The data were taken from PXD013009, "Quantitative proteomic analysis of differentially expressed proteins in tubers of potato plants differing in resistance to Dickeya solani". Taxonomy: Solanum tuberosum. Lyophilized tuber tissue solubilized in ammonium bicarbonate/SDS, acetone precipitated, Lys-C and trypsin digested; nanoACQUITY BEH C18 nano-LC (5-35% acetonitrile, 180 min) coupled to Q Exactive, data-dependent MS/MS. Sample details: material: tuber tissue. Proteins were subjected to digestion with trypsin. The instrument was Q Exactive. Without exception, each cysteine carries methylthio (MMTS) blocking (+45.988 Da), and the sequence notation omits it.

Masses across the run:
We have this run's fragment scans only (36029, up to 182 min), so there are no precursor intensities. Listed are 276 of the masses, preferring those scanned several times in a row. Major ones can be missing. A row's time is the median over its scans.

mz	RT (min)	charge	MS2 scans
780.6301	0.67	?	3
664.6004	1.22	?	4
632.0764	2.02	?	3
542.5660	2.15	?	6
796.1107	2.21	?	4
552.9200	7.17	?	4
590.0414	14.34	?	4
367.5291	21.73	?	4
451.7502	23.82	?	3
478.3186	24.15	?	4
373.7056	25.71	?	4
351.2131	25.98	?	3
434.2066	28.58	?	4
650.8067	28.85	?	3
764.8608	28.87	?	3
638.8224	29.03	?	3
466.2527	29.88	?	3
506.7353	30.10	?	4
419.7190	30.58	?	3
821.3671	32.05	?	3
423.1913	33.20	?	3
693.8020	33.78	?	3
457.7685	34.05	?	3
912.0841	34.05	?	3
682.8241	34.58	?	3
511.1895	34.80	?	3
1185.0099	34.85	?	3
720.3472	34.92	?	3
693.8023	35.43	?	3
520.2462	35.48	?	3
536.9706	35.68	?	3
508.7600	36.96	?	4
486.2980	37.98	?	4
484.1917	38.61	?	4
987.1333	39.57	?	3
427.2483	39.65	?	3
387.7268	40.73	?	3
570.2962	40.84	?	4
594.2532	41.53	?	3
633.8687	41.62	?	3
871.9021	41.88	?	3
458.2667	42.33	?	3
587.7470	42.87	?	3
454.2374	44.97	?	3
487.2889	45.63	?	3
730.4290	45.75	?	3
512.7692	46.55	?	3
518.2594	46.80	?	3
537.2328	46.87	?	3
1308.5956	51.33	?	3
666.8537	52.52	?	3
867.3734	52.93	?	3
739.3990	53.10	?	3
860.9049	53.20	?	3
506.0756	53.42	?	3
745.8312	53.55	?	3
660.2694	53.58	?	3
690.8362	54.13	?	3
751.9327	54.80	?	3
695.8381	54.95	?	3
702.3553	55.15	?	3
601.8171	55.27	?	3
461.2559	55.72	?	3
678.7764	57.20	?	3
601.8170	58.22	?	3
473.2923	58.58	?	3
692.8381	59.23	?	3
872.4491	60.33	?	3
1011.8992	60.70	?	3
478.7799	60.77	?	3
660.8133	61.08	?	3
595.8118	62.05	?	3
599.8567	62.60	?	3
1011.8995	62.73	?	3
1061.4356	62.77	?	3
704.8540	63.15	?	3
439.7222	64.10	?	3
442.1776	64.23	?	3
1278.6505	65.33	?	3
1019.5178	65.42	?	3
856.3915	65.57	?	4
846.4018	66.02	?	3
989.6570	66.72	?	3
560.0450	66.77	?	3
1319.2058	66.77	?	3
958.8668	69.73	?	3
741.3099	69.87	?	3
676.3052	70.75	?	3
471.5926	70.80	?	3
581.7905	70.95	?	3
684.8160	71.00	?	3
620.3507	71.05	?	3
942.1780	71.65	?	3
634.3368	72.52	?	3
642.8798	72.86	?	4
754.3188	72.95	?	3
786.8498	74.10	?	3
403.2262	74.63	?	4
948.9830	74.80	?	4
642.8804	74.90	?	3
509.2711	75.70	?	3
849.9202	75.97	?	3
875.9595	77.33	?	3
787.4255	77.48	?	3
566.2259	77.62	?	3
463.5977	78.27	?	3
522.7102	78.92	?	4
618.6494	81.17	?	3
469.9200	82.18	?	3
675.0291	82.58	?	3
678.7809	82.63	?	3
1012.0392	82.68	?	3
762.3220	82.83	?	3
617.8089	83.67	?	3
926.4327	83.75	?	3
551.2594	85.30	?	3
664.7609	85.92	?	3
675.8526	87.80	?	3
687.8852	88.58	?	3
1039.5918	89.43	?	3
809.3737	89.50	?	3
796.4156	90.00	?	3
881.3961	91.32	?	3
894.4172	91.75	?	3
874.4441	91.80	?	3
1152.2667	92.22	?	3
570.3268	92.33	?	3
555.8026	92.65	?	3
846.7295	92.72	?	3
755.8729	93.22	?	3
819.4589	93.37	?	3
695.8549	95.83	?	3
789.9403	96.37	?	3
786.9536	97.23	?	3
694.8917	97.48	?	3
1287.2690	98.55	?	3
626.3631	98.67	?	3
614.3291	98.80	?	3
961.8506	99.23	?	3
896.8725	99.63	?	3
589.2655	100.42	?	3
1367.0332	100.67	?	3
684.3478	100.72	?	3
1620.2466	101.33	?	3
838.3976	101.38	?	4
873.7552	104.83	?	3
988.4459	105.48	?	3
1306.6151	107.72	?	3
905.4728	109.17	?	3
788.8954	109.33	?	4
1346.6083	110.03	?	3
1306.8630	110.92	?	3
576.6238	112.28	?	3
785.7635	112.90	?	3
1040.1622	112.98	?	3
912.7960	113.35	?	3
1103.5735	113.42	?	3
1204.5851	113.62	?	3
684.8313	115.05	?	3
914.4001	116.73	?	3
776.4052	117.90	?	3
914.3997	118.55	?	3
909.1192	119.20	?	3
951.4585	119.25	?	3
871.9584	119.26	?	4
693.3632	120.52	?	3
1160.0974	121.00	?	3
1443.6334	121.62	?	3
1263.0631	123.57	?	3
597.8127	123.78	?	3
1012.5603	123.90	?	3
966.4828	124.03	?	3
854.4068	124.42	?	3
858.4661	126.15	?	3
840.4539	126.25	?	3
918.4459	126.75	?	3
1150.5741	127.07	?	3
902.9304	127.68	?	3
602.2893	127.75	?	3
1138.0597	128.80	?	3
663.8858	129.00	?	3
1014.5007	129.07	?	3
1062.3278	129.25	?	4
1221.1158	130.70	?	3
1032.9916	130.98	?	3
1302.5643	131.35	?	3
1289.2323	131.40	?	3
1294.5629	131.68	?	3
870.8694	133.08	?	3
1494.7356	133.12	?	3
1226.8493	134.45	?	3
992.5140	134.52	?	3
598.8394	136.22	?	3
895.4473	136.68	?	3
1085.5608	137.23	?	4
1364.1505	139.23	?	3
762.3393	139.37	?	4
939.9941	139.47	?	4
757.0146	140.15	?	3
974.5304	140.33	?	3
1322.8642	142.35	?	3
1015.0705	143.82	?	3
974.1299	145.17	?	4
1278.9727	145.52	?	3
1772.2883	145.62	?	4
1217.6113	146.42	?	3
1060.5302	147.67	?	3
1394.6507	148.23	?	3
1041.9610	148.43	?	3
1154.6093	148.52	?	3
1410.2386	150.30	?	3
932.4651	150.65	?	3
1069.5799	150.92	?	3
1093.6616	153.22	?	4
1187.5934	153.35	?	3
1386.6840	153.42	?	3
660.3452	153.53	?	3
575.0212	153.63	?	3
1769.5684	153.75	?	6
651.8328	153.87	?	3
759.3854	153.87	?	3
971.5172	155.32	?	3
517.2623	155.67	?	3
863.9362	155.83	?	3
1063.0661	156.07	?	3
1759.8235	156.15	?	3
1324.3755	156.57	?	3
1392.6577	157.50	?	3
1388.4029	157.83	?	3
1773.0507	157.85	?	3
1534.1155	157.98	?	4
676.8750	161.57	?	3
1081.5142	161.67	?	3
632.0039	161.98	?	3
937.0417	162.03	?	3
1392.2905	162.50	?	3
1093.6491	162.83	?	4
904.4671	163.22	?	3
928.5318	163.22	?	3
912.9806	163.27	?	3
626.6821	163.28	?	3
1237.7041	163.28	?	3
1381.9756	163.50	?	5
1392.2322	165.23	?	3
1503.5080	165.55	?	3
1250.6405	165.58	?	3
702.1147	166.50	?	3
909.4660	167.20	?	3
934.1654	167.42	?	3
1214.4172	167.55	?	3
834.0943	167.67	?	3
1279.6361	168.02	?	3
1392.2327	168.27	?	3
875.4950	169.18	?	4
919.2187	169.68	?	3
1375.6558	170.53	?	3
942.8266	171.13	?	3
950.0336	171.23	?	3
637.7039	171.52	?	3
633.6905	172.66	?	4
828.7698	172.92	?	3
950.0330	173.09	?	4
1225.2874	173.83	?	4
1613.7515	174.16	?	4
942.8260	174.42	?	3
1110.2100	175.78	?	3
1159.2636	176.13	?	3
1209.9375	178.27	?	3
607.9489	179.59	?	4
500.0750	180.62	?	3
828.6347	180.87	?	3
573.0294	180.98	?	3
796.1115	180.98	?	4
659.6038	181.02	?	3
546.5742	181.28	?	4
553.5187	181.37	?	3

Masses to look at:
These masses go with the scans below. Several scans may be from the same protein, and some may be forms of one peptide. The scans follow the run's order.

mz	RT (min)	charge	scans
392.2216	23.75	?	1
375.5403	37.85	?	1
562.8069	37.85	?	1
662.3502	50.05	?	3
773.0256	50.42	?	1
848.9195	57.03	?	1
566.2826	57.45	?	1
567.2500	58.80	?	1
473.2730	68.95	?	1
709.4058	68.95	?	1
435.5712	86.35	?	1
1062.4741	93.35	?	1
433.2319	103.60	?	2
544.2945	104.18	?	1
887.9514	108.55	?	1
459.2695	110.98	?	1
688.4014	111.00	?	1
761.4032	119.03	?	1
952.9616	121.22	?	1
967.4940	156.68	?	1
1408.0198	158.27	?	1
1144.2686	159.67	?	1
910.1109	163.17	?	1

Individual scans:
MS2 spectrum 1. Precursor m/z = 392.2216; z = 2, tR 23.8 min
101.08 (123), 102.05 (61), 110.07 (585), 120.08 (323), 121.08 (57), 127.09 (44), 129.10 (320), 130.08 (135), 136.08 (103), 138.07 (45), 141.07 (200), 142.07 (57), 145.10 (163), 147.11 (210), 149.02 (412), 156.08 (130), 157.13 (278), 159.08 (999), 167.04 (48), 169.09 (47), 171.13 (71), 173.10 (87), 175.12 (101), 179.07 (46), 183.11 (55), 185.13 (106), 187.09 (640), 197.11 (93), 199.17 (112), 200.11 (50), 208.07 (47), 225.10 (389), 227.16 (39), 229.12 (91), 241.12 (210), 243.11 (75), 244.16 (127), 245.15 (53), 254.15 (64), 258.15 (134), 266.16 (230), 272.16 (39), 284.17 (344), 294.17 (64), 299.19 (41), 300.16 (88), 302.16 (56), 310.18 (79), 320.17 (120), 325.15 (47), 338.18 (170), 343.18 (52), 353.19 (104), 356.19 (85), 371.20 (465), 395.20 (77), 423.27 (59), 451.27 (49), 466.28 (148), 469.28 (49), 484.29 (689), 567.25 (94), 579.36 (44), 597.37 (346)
Rank 1: DAILSHK (confidence 80%) / other (confidence 20%)
From: phosphoglycerate mutase (2,3-diphosphoglycerate-independent) (KY290_032755, A0ABQ7UD06), if the peptide is right
Assigned peaks: {"110.07": "H immonium", "129.10": "y1-H2O", "130.08": "y1-NH3", "147.11": "y1", "159.08": "a2", "225.10": "int SH", "266.16": "y2-H2O", "272.16": "a3", "284.17": "y2", "299.19": "y5++", "300.16": "b3", "320.17": "int LSH-H2O", "338.18": "int LSH", "353.19": "y3-H2O", "371.20": "y3", "451.27": "int ILSH", "466.28": "y4-H2O", "484.29": "y4", "579.36": "y5-H2O", "597.37": "y5"}

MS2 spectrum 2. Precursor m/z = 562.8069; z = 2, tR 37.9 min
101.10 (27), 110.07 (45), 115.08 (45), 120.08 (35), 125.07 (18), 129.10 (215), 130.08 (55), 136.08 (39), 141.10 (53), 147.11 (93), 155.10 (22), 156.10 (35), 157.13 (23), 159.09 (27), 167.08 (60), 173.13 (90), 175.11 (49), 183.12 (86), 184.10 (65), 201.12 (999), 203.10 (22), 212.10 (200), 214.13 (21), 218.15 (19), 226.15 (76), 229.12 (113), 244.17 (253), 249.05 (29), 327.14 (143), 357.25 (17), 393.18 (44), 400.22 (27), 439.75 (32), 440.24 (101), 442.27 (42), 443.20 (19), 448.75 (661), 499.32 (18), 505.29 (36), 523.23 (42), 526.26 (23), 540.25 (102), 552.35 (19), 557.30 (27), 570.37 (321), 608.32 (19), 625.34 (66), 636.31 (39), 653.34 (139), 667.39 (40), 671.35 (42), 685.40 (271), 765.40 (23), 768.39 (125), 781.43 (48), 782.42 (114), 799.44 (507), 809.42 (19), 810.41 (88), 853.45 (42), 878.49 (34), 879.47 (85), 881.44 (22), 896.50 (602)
Rank 1: DLPNDGRIPK (confidence 99%)
From: Pyruvate kinase, cytosolic isozyme (P22200)
Assigned peaks: {"129.10": "y1-H2O", "147.11": "y1", "201.12": "a2", "212.10": "int PN", "229.12": "b2", "244.17": "y2", "357.25": "y3", "400.22": "y7++", "439.75": "y8-H2O++", "440.24": "y8-NH3++", "448.75": "y8++", "505.29": "y9++", "540.25": "int PNDGR", "570.37": "y5", "653.34": "int PNDGRI", "667.39": "y6-H2O", "685.40": "y6", "781.43": "y7-H2O", "782.42": "y7-NH3", "799.44": "y7", "853.45": "a8", "878.49": "y8-H2O", "879.47": "y8-NH3", "881.44": "b8", "896.50": "y8"}

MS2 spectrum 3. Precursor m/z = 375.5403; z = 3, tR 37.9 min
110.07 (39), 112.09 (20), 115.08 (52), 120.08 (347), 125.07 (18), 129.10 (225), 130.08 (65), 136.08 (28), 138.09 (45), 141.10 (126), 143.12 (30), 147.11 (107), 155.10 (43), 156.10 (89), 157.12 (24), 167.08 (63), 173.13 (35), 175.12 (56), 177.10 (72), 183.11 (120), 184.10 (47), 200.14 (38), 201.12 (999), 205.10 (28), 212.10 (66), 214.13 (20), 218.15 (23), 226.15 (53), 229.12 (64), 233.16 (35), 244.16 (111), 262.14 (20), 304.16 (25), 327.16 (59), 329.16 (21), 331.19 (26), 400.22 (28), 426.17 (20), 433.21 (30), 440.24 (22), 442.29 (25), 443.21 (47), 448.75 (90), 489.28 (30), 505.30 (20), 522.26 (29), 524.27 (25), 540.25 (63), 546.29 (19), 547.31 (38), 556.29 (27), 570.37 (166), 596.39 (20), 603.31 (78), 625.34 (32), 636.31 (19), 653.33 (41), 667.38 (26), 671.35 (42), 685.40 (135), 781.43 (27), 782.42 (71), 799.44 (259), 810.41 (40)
Same neutral mass as scan 2, at another charge and at about the same time. The peaks in common include scan 2's y1, y2, y5, y6, y7, y7++, y8++ and y9++.
Rank 1: DLPNDGRIPK (confidence 99%)
From: Pyruvate kinase, cytosolic isozyme (P22200)
Assigned peaks: {"112.09": "R-NH3 immonium", "129.10": "y1-H2O", "147.11": "y1", "201.12": "a2", "212.10": "int PN", "214.13": "int GR", "229.12": "b2", "244.16": "y2", "329.16": "int DGR", "400.22": "y7++", "440.24": "y8-NH3++", "448.75": "y8++", "505.30": "y9++", "540.25": "int PNDGR", "570.37": "y5", "653.33": "int PNDGRI", "667.38": "y6-H2O", "685.40": "y6", "781.43": "y7-H2O", "782.42": "y7-NH3", "799.44": "y7"}

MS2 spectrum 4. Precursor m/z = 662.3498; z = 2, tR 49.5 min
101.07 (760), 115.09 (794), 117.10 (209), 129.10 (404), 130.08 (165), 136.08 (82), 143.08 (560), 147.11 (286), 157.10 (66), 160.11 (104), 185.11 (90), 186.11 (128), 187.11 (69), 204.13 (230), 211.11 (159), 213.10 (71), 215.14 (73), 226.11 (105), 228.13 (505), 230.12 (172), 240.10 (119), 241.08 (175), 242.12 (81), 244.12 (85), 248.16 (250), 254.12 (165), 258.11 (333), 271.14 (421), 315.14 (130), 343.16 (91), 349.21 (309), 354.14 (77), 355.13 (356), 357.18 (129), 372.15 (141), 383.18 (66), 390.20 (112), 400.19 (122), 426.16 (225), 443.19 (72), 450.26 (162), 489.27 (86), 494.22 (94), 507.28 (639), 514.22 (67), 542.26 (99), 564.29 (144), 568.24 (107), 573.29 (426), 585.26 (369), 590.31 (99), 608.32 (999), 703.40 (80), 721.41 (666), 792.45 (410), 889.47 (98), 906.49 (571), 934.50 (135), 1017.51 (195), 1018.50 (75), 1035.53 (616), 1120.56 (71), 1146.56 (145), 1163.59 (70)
Rank 1: RTALTYLDGEGK (confidence 90%)
From: Plasma membrane ATPase (LOC102578873, M1CDH4)
Assigned peaks: {"136.08": "Y immonium", "147.11": "y1", "187.11": "y2-NH3", "204.13": "y2", "390.20": "y4", "934.50": "b8", "1120.56": "b10"}

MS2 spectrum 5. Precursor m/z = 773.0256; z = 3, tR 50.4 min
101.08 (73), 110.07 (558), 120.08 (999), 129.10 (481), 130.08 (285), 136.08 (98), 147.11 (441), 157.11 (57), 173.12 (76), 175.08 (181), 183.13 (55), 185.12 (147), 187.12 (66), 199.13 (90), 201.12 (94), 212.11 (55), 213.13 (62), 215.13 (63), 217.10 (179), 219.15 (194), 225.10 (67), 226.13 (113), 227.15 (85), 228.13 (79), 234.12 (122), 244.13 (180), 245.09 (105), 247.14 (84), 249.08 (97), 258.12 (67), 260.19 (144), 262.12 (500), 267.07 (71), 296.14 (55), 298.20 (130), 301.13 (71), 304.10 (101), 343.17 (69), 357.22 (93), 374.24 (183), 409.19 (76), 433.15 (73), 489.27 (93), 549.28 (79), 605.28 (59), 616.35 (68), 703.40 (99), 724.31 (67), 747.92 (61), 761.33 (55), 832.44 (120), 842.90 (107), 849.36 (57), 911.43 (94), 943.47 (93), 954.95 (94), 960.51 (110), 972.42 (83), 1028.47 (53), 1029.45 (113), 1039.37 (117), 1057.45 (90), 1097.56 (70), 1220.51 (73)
Rank 1: FNFSHGTHEYHQETLDNLK (confidence 99%)
From: Pyruvate kinase, cytosolic isozyme (P22200)
Assigned peaks: {"110.07": "H immonium", "120.08": "F immonium", "129.10": "y1-H2O", "130.08": "y1-NH3", "136.08": "Y immonium", "147.11": "y1", "234.12": "a2", "245.09": "b2-NH3", "262.12": "b2", "301.13": "int YH", "357.22": "y3-NH3", "374.24": "y3", "409.19": "b3", "489.27": "y4", "549.28": "y9++", "703.40": "y6", "832.44": "y7", "842.90": "y14++", "849.36": "b14-H2O++", "911.43": "y15++", "943.47": "y8-NH3", "954.95": "y16++", "960.51": "y8", "972.42": "b16++", "1028.47": "y17++", "1029.45": "b17++", "1057.45": "b9", "1097.56": "y9", "1220.51": "b10"}

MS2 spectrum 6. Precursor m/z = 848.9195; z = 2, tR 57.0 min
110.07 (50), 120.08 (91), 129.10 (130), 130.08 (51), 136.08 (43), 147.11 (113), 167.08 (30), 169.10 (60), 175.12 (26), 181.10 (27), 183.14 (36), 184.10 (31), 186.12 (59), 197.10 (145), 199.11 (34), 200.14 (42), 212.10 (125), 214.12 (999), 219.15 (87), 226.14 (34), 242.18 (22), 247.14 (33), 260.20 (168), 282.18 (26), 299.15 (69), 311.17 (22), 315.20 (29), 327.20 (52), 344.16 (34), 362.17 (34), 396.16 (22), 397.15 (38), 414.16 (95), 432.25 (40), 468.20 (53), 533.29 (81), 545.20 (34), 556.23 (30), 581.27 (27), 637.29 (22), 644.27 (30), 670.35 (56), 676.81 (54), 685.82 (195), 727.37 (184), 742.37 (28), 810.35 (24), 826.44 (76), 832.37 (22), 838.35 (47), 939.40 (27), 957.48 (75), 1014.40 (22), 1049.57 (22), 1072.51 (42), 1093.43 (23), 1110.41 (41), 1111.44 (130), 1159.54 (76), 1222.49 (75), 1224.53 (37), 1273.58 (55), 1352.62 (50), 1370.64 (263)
Rank 1: VNIPNSDMVGHTGDIK (confidence 99%)
From: phosphoglycerate mutase (2,3-diphosphoglycerate-independent) (KY290_032755, A0ABQ7UD06)
Assigned peaks: {"110.07": "H immonium", "129.10": "y1-H2O", "147.11": "y1", "186.12": "a2", "212.10": "int PN", "214.12": "b2", "260.20": "y2", "327.20": "b3", "414.16": "int PNSD", "432.25": "y4", "533.29": "y5", "545.20": "int PNSDM", "637.29": "y12++", "644.27": "int PNSDMV", "670.35": "y6", "676.81": "y13-H2O++", "685.82": "y13++", "727.37": "y7", "742.37": "y14++", "826.44": "y8", "957.48": "y9", "1072.51": "y10", "1159.54": "y11", "1273.58": "y12", "1352.62": "y13-H2O", "1370.64": "y13"}

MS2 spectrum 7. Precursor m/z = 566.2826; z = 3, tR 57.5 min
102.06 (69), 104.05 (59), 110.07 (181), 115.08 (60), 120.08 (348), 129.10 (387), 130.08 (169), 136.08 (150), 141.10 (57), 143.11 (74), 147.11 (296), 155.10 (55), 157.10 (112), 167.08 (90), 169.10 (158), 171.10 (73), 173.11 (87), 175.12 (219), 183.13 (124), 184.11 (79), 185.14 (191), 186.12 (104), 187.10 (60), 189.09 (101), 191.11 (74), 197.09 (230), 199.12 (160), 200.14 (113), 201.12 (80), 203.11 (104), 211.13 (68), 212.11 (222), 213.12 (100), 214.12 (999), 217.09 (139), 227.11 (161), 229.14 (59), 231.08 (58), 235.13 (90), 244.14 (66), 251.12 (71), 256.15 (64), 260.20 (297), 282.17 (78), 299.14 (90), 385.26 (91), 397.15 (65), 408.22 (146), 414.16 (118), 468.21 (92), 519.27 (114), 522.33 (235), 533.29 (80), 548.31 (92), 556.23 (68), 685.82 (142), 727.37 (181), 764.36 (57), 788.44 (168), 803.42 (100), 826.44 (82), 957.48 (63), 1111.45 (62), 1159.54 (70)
The same neutral mass as scan 6, in a different charge state and at about the same time. The peaks in common include scan 6's y1, y2, y5, y7, y8, y9, y11 and y13++.
Rank 1: VNIPNSDMVGHTGDIK (confidence 99%)
From: phosphoglycerate mutase (2,3-diphosphoglycerate-independent) (KY290_032755, A0ABQ7UD06)
Assigned peaks: {"104.05": "M immonium", "110.07": "H immonium", "129.10": "y1-H2O", "147.11": "y1", "186.12": "a2", "197.09": "b2-NH3", "214.12": "b2", "260.20": "y2", "414.16": "int PNSD", "533.29": "y5", "685.82": "y13++", "727.37": "y7", "826.44": "y8", "957.48": "y9", "1159.54": "y11"}

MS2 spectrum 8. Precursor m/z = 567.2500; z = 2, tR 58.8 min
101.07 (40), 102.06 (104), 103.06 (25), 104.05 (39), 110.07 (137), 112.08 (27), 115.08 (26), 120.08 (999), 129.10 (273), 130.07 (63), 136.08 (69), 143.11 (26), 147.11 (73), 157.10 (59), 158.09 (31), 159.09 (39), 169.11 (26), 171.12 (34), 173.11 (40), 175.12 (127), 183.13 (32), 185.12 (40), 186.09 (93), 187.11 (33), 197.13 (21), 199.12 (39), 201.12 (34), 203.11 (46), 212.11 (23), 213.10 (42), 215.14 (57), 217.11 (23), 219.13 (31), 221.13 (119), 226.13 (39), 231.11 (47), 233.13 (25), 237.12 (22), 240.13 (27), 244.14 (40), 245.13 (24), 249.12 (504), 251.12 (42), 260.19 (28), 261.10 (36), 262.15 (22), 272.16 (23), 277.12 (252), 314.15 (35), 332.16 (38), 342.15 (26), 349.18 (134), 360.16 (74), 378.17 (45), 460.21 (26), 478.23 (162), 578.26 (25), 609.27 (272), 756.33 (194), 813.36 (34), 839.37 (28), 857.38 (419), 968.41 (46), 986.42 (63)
Rank 1: FETFMESSR (confidence 99%)
From: Proteasome subunit alpha type (LOC102597919, M0ZWK0)
Assigned peaks: {"102.06": "E immonium", "104.05": "M immonium", "120.08": "F immonium", "158.09": "y1-NH3", "249.12": "a2", "262.15": "y2", "277.12": "b2", "332.16": "y3-NH3", "349.18": "y3", "360.16": "b3-H2O", "378.17": "b3", "460.21": "y4-H2O", "478.23": "y4", "609.27": "y5", "756.33": "y6", "839.37": "y7-H2O", "857.38": "y7", "968.41": "y8-H2O", "986.42": "y8"}

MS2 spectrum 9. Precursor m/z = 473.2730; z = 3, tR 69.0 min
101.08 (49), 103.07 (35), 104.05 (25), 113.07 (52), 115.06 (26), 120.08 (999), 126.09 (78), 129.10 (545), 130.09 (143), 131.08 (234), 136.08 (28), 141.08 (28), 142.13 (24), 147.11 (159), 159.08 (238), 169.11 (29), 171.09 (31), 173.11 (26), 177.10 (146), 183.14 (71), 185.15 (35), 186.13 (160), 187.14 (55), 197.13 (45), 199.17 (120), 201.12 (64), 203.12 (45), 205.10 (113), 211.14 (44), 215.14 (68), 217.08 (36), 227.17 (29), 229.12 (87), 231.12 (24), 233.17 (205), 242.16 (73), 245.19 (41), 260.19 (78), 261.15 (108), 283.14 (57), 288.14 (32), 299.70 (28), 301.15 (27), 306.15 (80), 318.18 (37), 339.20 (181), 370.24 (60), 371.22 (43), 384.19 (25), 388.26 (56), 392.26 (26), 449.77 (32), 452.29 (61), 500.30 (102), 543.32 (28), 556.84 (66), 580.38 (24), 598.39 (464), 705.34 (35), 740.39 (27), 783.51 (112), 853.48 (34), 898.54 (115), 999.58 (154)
Rank 1: TGFLTDGKPIQLK (confidence 99%)
From: Pyruvate kinase, cytosolic isozyme (P22200)
Assigned peaks: {"120.08": "F immonium", "129.10": "y1-H2O", "130.09": "y1-NH3", "131.08": "a2", "147.11": "y1", "159.08": "b2", "177.10": "int GF-CO", "186.13": "int GK", "187.14": "int LT-CO", "205.10": "int GF", "211.14": "int PI", "215.14": "int LT", "217.08": "int TD", "288.14": "b3-H2O", "299.70": "y5++", "301.15": "int DGK", "306.15": "b3", "318.18": "int GFL", "339.20": "int PIQ", "388.26": "y3", "392.26": "y7++", "449.77": "y8++", "452.29": "int PIQL", "500.30": "y9++", "556.84": "y10++", "598.39": "y5", "783.51": "y7", "898.54": "y8", "999.58": "y9"}

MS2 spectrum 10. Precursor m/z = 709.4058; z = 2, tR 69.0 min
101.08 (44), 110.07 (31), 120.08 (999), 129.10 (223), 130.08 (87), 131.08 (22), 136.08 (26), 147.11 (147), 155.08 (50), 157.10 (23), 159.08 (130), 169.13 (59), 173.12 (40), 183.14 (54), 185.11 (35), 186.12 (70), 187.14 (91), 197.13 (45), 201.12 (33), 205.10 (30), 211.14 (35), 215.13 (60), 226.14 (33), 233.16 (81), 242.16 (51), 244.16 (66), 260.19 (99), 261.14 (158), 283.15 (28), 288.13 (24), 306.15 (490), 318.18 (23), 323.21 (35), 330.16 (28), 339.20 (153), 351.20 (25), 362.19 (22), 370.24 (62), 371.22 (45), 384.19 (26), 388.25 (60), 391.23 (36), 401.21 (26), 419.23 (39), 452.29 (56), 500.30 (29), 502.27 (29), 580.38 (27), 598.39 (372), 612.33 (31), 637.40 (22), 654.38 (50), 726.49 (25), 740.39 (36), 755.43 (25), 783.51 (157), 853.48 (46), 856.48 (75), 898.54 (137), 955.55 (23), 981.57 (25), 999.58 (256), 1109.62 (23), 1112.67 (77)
The same neutral mass as scan 9, in a different charge state and at about the same time. Recurring here: scan 9's b3, y1, y3, y5, y7, y8, y9 and y9++.
Rank 1: TGFLTDGKPIQLK (confidence 99%)
From: Pyruvate kinase, cytosolic isozyme (P22200)
Assigned peaks: {"120.08": "F immonium", "129.10": "y1-H2O", "130.08": "y1-NH3", "131.08": "a2", "147.11": "y1", "159.08": "b2", "186.12": "int GK", "205.10": "int GF", "211.14": "int PI", "288.13": "b3-H2O", "306.15": "b3", "330.16": "int LTD", "339.20": "int PIQ", "388.25": "y3", "391.23": "a4", "419.23": "b4", "452.29": "int PIQL", "500.30": "y9++", "598.39": "y5", "726.49": "y6", "783.51": "y7", "898.54": "y8", "981.57": "y9-H2O", "999.58": "y9", "1112.67": "y10"}

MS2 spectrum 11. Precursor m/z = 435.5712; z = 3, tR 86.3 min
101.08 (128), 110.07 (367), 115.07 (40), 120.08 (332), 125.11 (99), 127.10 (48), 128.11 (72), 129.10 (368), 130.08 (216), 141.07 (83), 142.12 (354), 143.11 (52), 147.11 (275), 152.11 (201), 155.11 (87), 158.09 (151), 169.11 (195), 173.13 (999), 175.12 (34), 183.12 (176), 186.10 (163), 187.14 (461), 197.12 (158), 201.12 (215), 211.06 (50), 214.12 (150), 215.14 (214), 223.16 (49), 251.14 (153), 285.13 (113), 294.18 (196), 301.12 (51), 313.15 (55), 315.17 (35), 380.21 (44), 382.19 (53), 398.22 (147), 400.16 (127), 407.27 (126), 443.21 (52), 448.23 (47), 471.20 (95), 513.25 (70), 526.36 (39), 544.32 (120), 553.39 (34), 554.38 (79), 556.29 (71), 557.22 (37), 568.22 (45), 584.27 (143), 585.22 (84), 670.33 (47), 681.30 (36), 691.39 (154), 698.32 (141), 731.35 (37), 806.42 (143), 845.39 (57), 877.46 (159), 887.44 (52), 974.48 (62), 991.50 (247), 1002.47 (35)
Rank 1: LTVNADFHLFK (confidence 99%)
From: Eukaryotic translation initiation factor isoform 4E (eIF(iso)4E, A0A7T8FYC4)
Assigned peaks: {"110.07": "H immonium", "120.08": "F immonium", "129.10": "y1-H2O", "130.08": "y1-NH3", "147.11": "y1", "215.14": "b2", "294.18": "y2", "301.12": "int NAD", "315.17": "int TVN", "398.22": "int FHL", "400.16": "int DFH", "407.27": "y3", "471.20": "int ADFH", "513.25": "int DFHL", "544.32": "y4", "691.39": "y5", "806.42": "y6", "877.46": "y7", "974.48": "y8-NH3", "991.50": "y8"}

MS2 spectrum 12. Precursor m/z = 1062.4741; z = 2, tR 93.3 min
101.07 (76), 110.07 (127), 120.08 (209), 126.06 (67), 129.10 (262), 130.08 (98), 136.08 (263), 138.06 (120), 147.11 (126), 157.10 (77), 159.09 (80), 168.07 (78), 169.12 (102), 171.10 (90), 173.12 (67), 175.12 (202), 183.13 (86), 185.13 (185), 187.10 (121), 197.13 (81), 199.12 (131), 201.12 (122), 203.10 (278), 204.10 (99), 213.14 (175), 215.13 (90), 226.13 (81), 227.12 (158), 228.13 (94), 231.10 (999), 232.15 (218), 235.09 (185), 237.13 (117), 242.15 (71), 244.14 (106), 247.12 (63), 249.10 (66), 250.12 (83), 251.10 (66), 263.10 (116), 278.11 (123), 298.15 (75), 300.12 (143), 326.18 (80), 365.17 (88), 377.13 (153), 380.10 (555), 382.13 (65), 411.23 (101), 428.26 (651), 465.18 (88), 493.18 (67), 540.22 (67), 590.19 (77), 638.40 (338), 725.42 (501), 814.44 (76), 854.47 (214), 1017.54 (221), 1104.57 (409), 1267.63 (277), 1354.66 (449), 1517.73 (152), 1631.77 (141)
Rank 1: TECINYSYSYESPLPVGR (confidence 99%)
From: Proteasome subunit alpha type (LOC102597919, M0ZWK0)
Assigned peaks: {"136.08": "Y immonium", "175.12": "y1", "197.13": "int PV", "203.10": "a2", "204.10": "a2 13C", "228.13": "int IN", "231.10": "b2", "250.12": "int NY-CO", "251.10": "int YS", "278.11": "int NY", "377.13": "int CIN", "380.10": "b3", "411.23": "y4-NH3", "428.26": "y4", "465.18": "a4", "493.18": "b4", "590.19": "b5-NH3", "638.40": "y6", "854.47": "y8", "1017.54": "y9", "1104.57": "y10", "1267.63": "y11", "1354.66": "y12", "1517.73": "y13", "1631.77": "y14"}

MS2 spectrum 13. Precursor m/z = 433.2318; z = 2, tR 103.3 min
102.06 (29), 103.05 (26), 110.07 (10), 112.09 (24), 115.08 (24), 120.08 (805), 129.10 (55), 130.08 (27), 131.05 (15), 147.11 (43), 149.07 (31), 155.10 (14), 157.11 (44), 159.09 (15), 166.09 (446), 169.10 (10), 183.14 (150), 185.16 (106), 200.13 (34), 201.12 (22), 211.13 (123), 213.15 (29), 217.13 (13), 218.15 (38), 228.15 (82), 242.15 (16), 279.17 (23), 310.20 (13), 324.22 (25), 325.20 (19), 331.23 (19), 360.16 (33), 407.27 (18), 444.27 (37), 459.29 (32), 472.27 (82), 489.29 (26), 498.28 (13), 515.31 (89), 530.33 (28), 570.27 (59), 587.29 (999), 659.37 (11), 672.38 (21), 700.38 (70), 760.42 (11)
Rank 1: RAMLDLF (confidence 70%) / other (confidence 30%)
From: DC1 domain-containing protein (LOC102578476, M1CTT8), if the peptide is right
Assigned peaks: {"112.09": "R-NH3 immonium", "120.08": "F immonium", "166.09": "y1", "228.15": "b2", "279.17": "y2", "360.16": "int MLD", "444.27": "a4", "472.27": "b4", "570.27": "b5-NH3", "587.29": "b5", "672.38": "a6", "700.38": "b6"}

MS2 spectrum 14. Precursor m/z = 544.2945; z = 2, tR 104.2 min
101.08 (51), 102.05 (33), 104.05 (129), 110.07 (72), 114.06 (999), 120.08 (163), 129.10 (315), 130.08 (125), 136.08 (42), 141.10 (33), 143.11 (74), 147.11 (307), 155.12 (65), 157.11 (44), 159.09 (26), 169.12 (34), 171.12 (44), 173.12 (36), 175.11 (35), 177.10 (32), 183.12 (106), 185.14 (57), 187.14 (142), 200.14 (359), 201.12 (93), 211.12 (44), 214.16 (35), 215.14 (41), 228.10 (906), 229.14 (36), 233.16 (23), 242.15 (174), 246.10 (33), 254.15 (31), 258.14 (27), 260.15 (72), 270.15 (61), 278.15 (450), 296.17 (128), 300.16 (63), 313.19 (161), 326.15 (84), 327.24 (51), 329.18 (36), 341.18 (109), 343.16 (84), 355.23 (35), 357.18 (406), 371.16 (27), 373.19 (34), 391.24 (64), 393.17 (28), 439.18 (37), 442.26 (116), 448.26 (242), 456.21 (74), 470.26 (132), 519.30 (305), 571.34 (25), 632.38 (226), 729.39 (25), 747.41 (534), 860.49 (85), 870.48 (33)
Rank 1: [+42.0106]-ANIDIAGIMK (confidence 99%)
From: Pyruvate kinase, cytosolic isozyme (P22200)
Assigned peaks: {"104.05": "M immonium", "114.06": "b1", "147.11": "y1", "242.15": "int IAG", "260.15": "y5++", "278.15": "y2", "300.16": "int DIA", "313.19": "a3", "341.18": "b3", "343.16": "int NID", "355.23": "int IAGI", "357.18": "int DIAG", "373.19": "int AGIM", "391.24": "y3", "439.18": "b4-NH3", "448.26": "y4", "456.21": "b4", "519.30": "y5", "632.38": "y6", "747.41": "y7", "860.49": "y8"}

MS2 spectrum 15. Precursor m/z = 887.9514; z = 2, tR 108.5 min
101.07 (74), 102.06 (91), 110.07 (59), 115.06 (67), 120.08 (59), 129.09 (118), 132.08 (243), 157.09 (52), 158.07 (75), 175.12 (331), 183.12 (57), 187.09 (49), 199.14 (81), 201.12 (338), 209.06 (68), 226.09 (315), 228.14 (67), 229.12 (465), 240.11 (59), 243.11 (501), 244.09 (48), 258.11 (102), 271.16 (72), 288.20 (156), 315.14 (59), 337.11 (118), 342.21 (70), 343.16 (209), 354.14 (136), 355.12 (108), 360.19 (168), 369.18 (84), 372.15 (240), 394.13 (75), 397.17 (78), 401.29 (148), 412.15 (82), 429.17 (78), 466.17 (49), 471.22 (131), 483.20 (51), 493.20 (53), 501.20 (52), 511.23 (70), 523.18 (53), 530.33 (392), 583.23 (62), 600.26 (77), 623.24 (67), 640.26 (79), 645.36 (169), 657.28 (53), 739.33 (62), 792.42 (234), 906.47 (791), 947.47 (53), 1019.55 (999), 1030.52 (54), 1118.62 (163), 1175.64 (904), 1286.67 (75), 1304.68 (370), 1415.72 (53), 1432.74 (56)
Rank 1: VENQEGVINFDEILR (confidence 99%)
From: Pyruvate kinase, cytosolic isozyme (P22200)
Assigned peaks: {"101.07": "Q immonium", "102.06": "E immonium", "120.08": "F immonium", "175.12": "y1", "201.12": "a2", "229.12": "b2", "243.11": "int NQ", "244.09": "int EN", "288.20": "y2", "343.16": "b3", "354.14": "int ENQ-H2O", "372.15": "int ENQ", "401.29": "y3", "429.17": "int NQEG", "471.22": "b4", "501.20": "int ENQE", "530.33": "y4", "583.23": "b5-NH3", "600.26": "b5", "640.26": "b6-NH3", "645.36": "y5", "657.28": "b6", "739.33": "b7-NH3", "792.42": "y6", "906.47": "y7", "1019.55": "y8", "1118.62": "y9", "1175.64": "y10", "1286.67": "y11-H2O", "1304.68": "y11", "1415.72": "y12-NH3", "1432.74": "y12"}

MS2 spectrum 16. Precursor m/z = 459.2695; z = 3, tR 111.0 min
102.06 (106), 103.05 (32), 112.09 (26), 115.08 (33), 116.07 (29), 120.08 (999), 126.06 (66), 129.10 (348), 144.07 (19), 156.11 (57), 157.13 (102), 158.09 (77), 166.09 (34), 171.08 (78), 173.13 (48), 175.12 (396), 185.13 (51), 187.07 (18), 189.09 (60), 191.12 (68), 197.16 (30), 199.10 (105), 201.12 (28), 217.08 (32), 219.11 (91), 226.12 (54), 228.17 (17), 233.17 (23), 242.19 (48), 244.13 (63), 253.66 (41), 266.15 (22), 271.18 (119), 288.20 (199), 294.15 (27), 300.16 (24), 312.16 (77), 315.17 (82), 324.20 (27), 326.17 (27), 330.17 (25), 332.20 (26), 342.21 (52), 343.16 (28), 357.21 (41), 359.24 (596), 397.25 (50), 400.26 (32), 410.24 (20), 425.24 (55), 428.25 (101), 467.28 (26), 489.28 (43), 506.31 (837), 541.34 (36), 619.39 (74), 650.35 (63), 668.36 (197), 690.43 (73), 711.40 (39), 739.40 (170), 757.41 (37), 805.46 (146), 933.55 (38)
Rank 1: ESLLKDALFALR (confidence 99%)
From: Proteasome subunit alpha type (LOC102597919, M0ZWK0)
Assigned peaks: {"102.06": "a1", "112.09": "R-NH3 immonium", "120.08": "F immonium", "173.13": "int SL-CO", "175.12": "y1", "187.07": "int DA", "189.09": "a2", "191.12": "int FA-CO", "201.12": "int SL", "217.08": "b2", "219.11": "int FA", "242.19": "int LK", "244.13": "int KD", "253.66": "y4++", "271.18": "y2-NH3", "288.20": "y2", "300.16": "int DAL", "312.16": "b3-H2O", "315.17": "int KDA", "330.17": "b3", "332.20": "int ALF", "357.21": "int LKD", "359.24": "y3", "425.24": "b4-H2O", "428.25": "int LKDA", "467.28": "y8++", "489.28": "y4-NH3", "506.31": "y4", "619.39": "y5", "668.36": "b6-H2O", "690.43": "y6", "739.40": "b7-H2O", "757.41": "b7", "805.46": "y7", "933.55": "y8"}

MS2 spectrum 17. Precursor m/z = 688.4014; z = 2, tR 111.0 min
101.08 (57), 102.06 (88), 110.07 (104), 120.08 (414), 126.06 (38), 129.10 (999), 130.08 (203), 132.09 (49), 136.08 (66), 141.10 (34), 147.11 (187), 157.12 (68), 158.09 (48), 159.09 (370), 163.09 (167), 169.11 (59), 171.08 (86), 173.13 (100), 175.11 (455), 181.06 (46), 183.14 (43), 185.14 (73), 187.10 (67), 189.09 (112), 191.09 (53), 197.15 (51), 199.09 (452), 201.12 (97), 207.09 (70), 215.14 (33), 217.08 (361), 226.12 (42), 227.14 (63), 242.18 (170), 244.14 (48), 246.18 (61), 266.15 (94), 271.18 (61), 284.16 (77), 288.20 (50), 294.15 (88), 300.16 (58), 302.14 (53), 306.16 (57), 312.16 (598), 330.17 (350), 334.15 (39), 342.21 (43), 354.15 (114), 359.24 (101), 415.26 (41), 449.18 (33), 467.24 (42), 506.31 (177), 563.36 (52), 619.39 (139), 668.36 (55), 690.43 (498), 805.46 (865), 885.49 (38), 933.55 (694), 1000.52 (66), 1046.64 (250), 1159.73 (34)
Same neutral mass as scan 16, at another charge and at about the same time. Shared peaks include scan 16's b3, y2, y3, y4, y5, y6, y7 and y8.
Rank 1: ESLLKDALFALR (confidence 99%)
From: Proteasome subunit alpha type (LOC102597919, M0ZWK0)
Assigned peaks: {"102.06": "a1", "120.08": "F immonium", "158.09": "y1-NH3", "189.09": "a2", "201.12": "int SL", "217.08": "b2", "271.18": "y2-NH3", "288.20": "y2", "300.16": "int DAL", "312.16": "b3-H2O", "330.17": "b3", "342.21": "y3-NH3", "359.24": "y3", "506.31": "y4", "619.39": "y5", "668.36": "b6-H2O", "690.43": "y6", "805.46": "y7", "933.55": "y8", "1000.52": "b9-NH3", "1046.64": "y9", "1159.73": "y10"}

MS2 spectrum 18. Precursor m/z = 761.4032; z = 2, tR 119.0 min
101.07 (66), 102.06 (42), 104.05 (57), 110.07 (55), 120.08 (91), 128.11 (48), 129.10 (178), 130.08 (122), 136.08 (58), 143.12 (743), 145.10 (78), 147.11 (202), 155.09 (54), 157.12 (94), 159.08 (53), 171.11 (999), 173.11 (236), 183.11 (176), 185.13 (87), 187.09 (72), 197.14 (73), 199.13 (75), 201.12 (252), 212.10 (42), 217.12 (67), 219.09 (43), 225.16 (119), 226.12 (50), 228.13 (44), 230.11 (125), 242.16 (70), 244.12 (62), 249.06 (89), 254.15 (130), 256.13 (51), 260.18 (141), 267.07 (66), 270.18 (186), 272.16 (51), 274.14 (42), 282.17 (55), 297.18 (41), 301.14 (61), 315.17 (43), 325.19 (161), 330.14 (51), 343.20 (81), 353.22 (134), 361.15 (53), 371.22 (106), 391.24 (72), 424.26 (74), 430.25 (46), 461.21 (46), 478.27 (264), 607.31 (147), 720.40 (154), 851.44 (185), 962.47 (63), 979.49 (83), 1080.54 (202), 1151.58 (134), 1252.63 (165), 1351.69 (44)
Rank 1: AVVTATQMLESMIK (confidence 99%)
From: Pyruvate kinase, cytosolic isozyme (P22200)
Assigned peaks: {"102.06": "E immonium", "104.05": "M immonium", "143.12": "a2", "147.11": "y1", "171.11": "b2", "183.11": "int VT-H2O", "201.12": "int VT", "212.10": "int TQ-H2O", "230.11": "int TQ", "256.13": "int TAT-H2O", "270.18": "b3", "274.14": "int TAT", "353.22": "b4-H2O", "361.15": "int TQM", "391.24": "y3", "424.26": "b5-H2O", "461.21": "int MLES", "478.27": "y4", "607.31": "y5", "720.40": "y6", "851.44": "y7", "962.47": "y8-NH3", "979.49": "y8", "1080.54": "y9", "1151.58": "y10", "1252.63": "y11", "1351.69": "y12"}

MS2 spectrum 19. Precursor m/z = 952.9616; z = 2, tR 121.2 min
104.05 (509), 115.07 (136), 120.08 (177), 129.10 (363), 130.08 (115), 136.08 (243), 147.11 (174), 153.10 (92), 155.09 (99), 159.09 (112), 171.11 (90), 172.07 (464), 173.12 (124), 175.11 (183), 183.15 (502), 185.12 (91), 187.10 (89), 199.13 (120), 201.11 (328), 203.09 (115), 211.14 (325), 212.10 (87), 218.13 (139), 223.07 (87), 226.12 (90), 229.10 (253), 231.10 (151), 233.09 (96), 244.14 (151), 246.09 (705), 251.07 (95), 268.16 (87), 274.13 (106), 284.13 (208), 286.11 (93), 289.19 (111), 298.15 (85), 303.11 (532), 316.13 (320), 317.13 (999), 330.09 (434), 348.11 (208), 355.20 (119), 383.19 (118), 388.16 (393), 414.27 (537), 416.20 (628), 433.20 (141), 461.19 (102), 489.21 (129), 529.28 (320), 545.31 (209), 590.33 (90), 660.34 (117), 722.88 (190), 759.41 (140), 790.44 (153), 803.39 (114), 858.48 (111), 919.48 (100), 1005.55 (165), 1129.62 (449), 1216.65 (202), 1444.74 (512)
Rank 1: CTPLPMSPLESLASSAVR (confidence 90%)
From: Pyruvate kinase, cytosolic isozyme (P22200)
Assigned peaks: {"104.05": "M immonium", "316.13": "int PMS", "330.09": "b3-H2O", "348.11": "b3", "461.19": "b4", "590.33": "y6", "722.88": "y14++", "790.44": "y8", "919.48": "y9", "1129.62": "y11", "1216.65": "y12", "1444.74": "y14"}

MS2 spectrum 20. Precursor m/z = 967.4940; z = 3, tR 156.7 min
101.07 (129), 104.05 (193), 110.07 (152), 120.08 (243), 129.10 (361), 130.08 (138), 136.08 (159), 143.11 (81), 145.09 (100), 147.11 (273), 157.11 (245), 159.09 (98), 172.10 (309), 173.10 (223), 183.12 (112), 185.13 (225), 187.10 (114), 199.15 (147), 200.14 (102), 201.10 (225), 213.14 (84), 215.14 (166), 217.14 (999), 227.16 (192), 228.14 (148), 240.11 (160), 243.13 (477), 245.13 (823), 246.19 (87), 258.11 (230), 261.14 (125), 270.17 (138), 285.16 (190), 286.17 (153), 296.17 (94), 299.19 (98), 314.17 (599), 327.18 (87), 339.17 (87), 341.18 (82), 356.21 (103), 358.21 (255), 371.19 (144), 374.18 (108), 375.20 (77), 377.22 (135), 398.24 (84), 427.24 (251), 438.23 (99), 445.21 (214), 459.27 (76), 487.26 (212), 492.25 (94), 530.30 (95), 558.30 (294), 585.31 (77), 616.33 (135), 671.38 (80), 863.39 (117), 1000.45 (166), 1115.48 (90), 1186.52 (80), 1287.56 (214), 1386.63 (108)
Rank 1: MILEAIEQVGGIFLVTADHGNAEDMVK (confidence 99%)
From: phosphoglycerate mutase (2,3-diphosphoglycerate-independent) (KY290_032755, A0ABQ7UD06)
Assigned peaks: {"104.05": "M immonium", "110.07": "H immonium", "120.08": "F immonium", "217.14": "a2", "228.14": "int GGI", "245.13": "b2", "314.17": "int LEA", "358.21": "b3", "371.19": "int IEQ", "375.20": "int GGIF", "377.22": "y3", "487.26": "b4", "492.25": "y4", "530.30": "a5", "558.30": "b5", "671.38": "b6", "863.39": "y8", "1000.45": "y9", "1115.48": "y10", "1186.52": "y11", "1287.56": "y12", "1386.63": "y13"}

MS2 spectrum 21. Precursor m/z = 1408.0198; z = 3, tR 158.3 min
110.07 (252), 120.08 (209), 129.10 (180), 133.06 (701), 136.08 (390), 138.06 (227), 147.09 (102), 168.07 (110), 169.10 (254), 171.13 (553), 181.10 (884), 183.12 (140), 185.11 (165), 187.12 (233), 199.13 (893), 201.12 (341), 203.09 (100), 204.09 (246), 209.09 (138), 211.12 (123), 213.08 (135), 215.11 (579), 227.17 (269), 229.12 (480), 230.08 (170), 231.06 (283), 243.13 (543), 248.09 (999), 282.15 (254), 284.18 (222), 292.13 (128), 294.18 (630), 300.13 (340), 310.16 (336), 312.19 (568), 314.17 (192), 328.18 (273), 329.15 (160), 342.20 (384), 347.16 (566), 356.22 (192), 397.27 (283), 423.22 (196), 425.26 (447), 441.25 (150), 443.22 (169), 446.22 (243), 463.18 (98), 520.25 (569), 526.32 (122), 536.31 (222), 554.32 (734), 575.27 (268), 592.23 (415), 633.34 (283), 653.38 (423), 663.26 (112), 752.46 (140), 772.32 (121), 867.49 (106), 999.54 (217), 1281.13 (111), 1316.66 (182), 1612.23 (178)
Rank 1: FRTDLPTGGLANVAATFMNLHGFEAPSDYEPTLIEVVDN (confidence 90%)
From: phosphoglycerate mutase (2,3-diphosphoglycerate-independent) (KY290_032755, A0ABQ7UD06)
Assigned peaks: {"110.07": "H immonium", "120.08": "F immonium", "133.06": "y1", "136.08": "Y immonium", "230.08": "y2-H2O", "231.06": "y2-NH3", "248.09": "y2", "294.18": "int LPT-H2O", "312.19": "int LPT", "314.17": "int VVD", "329.15": "y3-H2O", "347.16": "y3", "356.22": "int LIE", "443.22": "int EVVD", "446.22": "y4", "463.18": "int PSDY", "520.25": "b4", "554.32": "int PTLIE", "575.27": "y5", "592.23": "int PSDYE", "633.34": "b5", "653.38": "int PTLIEV", "999.54": "y9", "1281.13": "b24++", "1316.66": "b25++"}

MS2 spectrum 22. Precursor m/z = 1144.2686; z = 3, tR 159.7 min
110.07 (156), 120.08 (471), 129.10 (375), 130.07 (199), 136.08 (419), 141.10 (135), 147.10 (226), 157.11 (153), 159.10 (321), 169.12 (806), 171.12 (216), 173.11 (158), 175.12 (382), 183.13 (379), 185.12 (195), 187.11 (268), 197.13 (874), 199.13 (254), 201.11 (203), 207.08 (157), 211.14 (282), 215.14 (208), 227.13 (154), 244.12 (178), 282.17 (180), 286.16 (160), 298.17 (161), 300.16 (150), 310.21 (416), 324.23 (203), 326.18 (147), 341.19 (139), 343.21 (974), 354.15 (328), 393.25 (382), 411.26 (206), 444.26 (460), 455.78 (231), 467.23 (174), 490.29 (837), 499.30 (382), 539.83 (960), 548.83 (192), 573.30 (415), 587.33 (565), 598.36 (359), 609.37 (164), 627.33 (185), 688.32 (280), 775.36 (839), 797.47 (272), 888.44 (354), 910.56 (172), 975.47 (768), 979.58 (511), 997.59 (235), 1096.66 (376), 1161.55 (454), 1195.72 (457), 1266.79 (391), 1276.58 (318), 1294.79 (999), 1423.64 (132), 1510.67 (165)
Rank 1: YRPAVPILSVVVPVLTTDSFDWSISDETPAR (confidence 99%)
From: Pyruvate kinase, cytosolic isozyme (P22200)
Assigned peaks: {"120.08": "F immonium", "136.08": "Y immonium", "157.11": "y1-H2O", "175.12": "y1", "187.11": "int SV", "197.13": "int VP", "215.14": "int LT", "326.18": "y3-NH3", "343.21": "y3", "411.26": "int PILS", "444.26": "y4", "455.78": "b8++", "490.29": "b9-H2O++", "499.30": "b9++", "539.83": "b10-H2O++", "548.83": "b10++", "573.30": "y5", "587.33": "b5", "598.36": "b11++", "627.33": "int PVLTTD", "688.32": "y6", "775.36": "y7", "797.47": "b7", "888.44": "y8", "910.56": "b8", "975.47": "y9", "979.58": "b9-H2O", "997.59": "b9", "1096.66": "b10", "1161.55": "y10", "1195.72": "b11", "1266.79": "a12", "1276.58": "y11", "1294.79": "b12", "1423.64": "y12", "1510.67": "y13"}

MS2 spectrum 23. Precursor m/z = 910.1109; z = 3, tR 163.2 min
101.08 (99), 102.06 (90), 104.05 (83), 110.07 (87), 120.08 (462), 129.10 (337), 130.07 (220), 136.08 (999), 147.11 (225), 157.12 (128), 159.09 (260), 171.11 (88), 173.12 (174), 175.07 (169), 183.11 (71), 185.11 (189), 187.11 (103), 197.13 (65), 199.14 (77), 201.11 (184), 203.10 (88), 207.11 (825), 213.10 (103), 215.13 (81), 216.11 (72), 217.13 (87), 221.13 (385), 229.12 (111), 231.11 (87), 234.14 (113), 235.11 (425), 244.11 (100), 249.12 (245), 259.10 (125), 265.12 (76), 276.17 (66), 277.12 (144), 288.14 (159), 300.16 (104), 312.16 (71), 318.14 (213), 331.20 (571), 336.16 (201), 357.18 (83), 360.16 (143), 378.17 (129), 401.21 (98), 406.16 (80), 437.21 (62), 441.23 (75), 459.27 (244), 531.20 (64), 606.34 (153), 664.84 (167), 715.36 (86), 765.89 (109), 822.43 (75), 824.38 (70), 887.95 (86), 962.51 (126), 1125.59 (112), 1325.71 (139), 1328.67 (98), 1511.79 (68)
Rank 1: AYTFETVEEFWSLYDQIFKPSK (confidence 90%)
From: Eukaryotic translation initiation factor isoform 4E (eIF(iso)4E, A0A7T8FYC4)
Assigned peaks: {"102.06": "E immonium", "120.08": "F immonium", "136.08": "Y immonium", "159.09": "W immonium", "207.11": "a2", "221.13": "int TF-CO", "231.11": "int TF-H2O", "234.14": "y2", "235.11": "b2", "249.12": "int TF", "265.12": "int YT", "276.17": "int FK", "318.14": "b3-H2O", "331.20": "y3", "336.16": "b3", "357.18": "int DQI", "378.17": "int TFE", "406.16": "int EEF", "1125.59": "y9", "1325.71": "y11", "1511.79": "y12"}

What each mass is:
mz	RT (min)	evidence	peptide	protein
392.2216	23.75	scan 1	DAILSHK (uncertain)	phosphoglycerate mutase (2,3-diphosphoglycerate-independent) (A0ABQ7UD06), if the peptide is right
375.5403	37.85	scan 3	DLPNDGRIPK	Pyruvate kinase, cytosolic isozyme (P22200)
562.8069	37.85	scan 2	DLPNDGRIPK	Pyruvate kinase, cytosolic isozyme (P22200)
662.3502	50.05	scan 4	RTALTYLDGEGK	Plasma membrane ATPase (M1CDH4)
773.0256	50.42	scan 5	FNFSHGTHEYHQETLDNLK	Pyruvate kinase, cytosolic isozyme (P22200)
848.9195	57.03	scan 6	VNIPNSDMVGHTGDIK	phosphoglycerate mutase (2,3-diphosphoglycerate-independent) (A0ABQ7UD06)
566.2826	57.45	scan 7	VNIPNSDMVGHTGDIK	phosphoglycerate mutase (2,3-diphosphoglycerate-independent) (A0ABQ7UD06)
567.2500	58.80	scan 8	FETFMESSR	Proteasome subunit alpha type (M0ZWK0)
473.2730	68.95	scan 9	TGFLTDGKPIQLK	Pyruvate kinase, cytosolic isozyme (P22200)
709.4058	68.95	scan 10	TGFLTDGKPIQLK	Pyruvate kinase, cytosolic isozyme (P22200)
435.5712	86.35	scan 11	LTVNADFHLFK	eIF(iso)4E
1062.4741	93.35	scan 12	TECINYSYSYESPLPVGR	Proteasome subunit alpha type (M0ZWK0)
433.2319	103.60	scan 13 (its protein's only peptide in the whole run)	RAMLDLF (uncertain)	DC1 domain-containing protein (M1CTT8), if the peptide is right (rests on one peptide)
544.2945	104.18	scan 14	[+42.0106]-ANIDIAGIMK	Pyruvate kinase, cytosolic isozyme (P22200)
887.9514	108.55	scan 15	VENQEGVINFDEILR	Pyruvate kinase, cytosolic isozyme (P22200)
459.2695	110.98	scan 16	ESLLKDALFALR	Proteasome subunit alpha type (M0ZWK0)
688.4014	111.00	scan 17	ESLLKDALFALR	Proteasome subunit alpha type (M0ZWK0)
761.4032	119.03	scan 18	AVVTATQMLESMIK	Pyruvate kinase, cytosolic isozyme (P22200)
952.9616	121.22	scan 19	CTPLPMSPLESLASSAVR	Pyruvate kinase, cytosolic isozyme (P22200)
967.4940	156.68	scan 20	MILEAIEQVGGIFLVTADHGNAEDMVK	phosphoglycerate mutase (2,3-diphosphoglycerate-independent) (A0ABQ7UD06)
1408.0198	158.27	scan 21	FRTDLPTGGLANVAATFMNLHGFEAPSDYEPTLIEVVDN	phosphoglycerate mutase (2,3-diphosphoglycerate-independent) (A0ABQ7UD06)
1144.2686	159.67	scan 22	YRPAVPILSVVVPVLTTDSFDWSISDETPAR	Pyruvate kinase, cytosolic isozyme (P22200)
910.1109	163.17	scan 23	AYTFETVEEFWSLYDQIFKPSK	eIF(iso)4E

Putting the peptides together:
- Scans 2, 3, 5, 9, 10, 14, 15, 18, 19 and 22: 8 peptides of Pyruvate kinase, cytosolic isozyme (P22200). These scans cover residues 2-21, 51-69, 92-104, 241-255, 293-306, 371-388 and 414-444 of its 510 residues.
- Scans 6, 7, 20 and 21: 3 peptides of phosphoglycerate mutase (2,3-diphosphoglycerate-independent) (KY290_032755, A0ABQ7UD06). These scans cover residues 424-439, 454-480 and 521-559 of its 559 residues. Scan 1 may belong here too.
- Scans 8, 12, 16 and 17: 3 peptides of Proteasome subunit alpha type (LOC102597919, M0ZWK0). These scans cover residues 90-107 and 176-196 of its 274 residues.
- Scans 11 and 23: 2 peptides of Eukaryotic translation initiation factor isoform 4E (eIF(iso)4E, A0A7T8FYC4). These scans cover residues 57-89 of its 202 residues.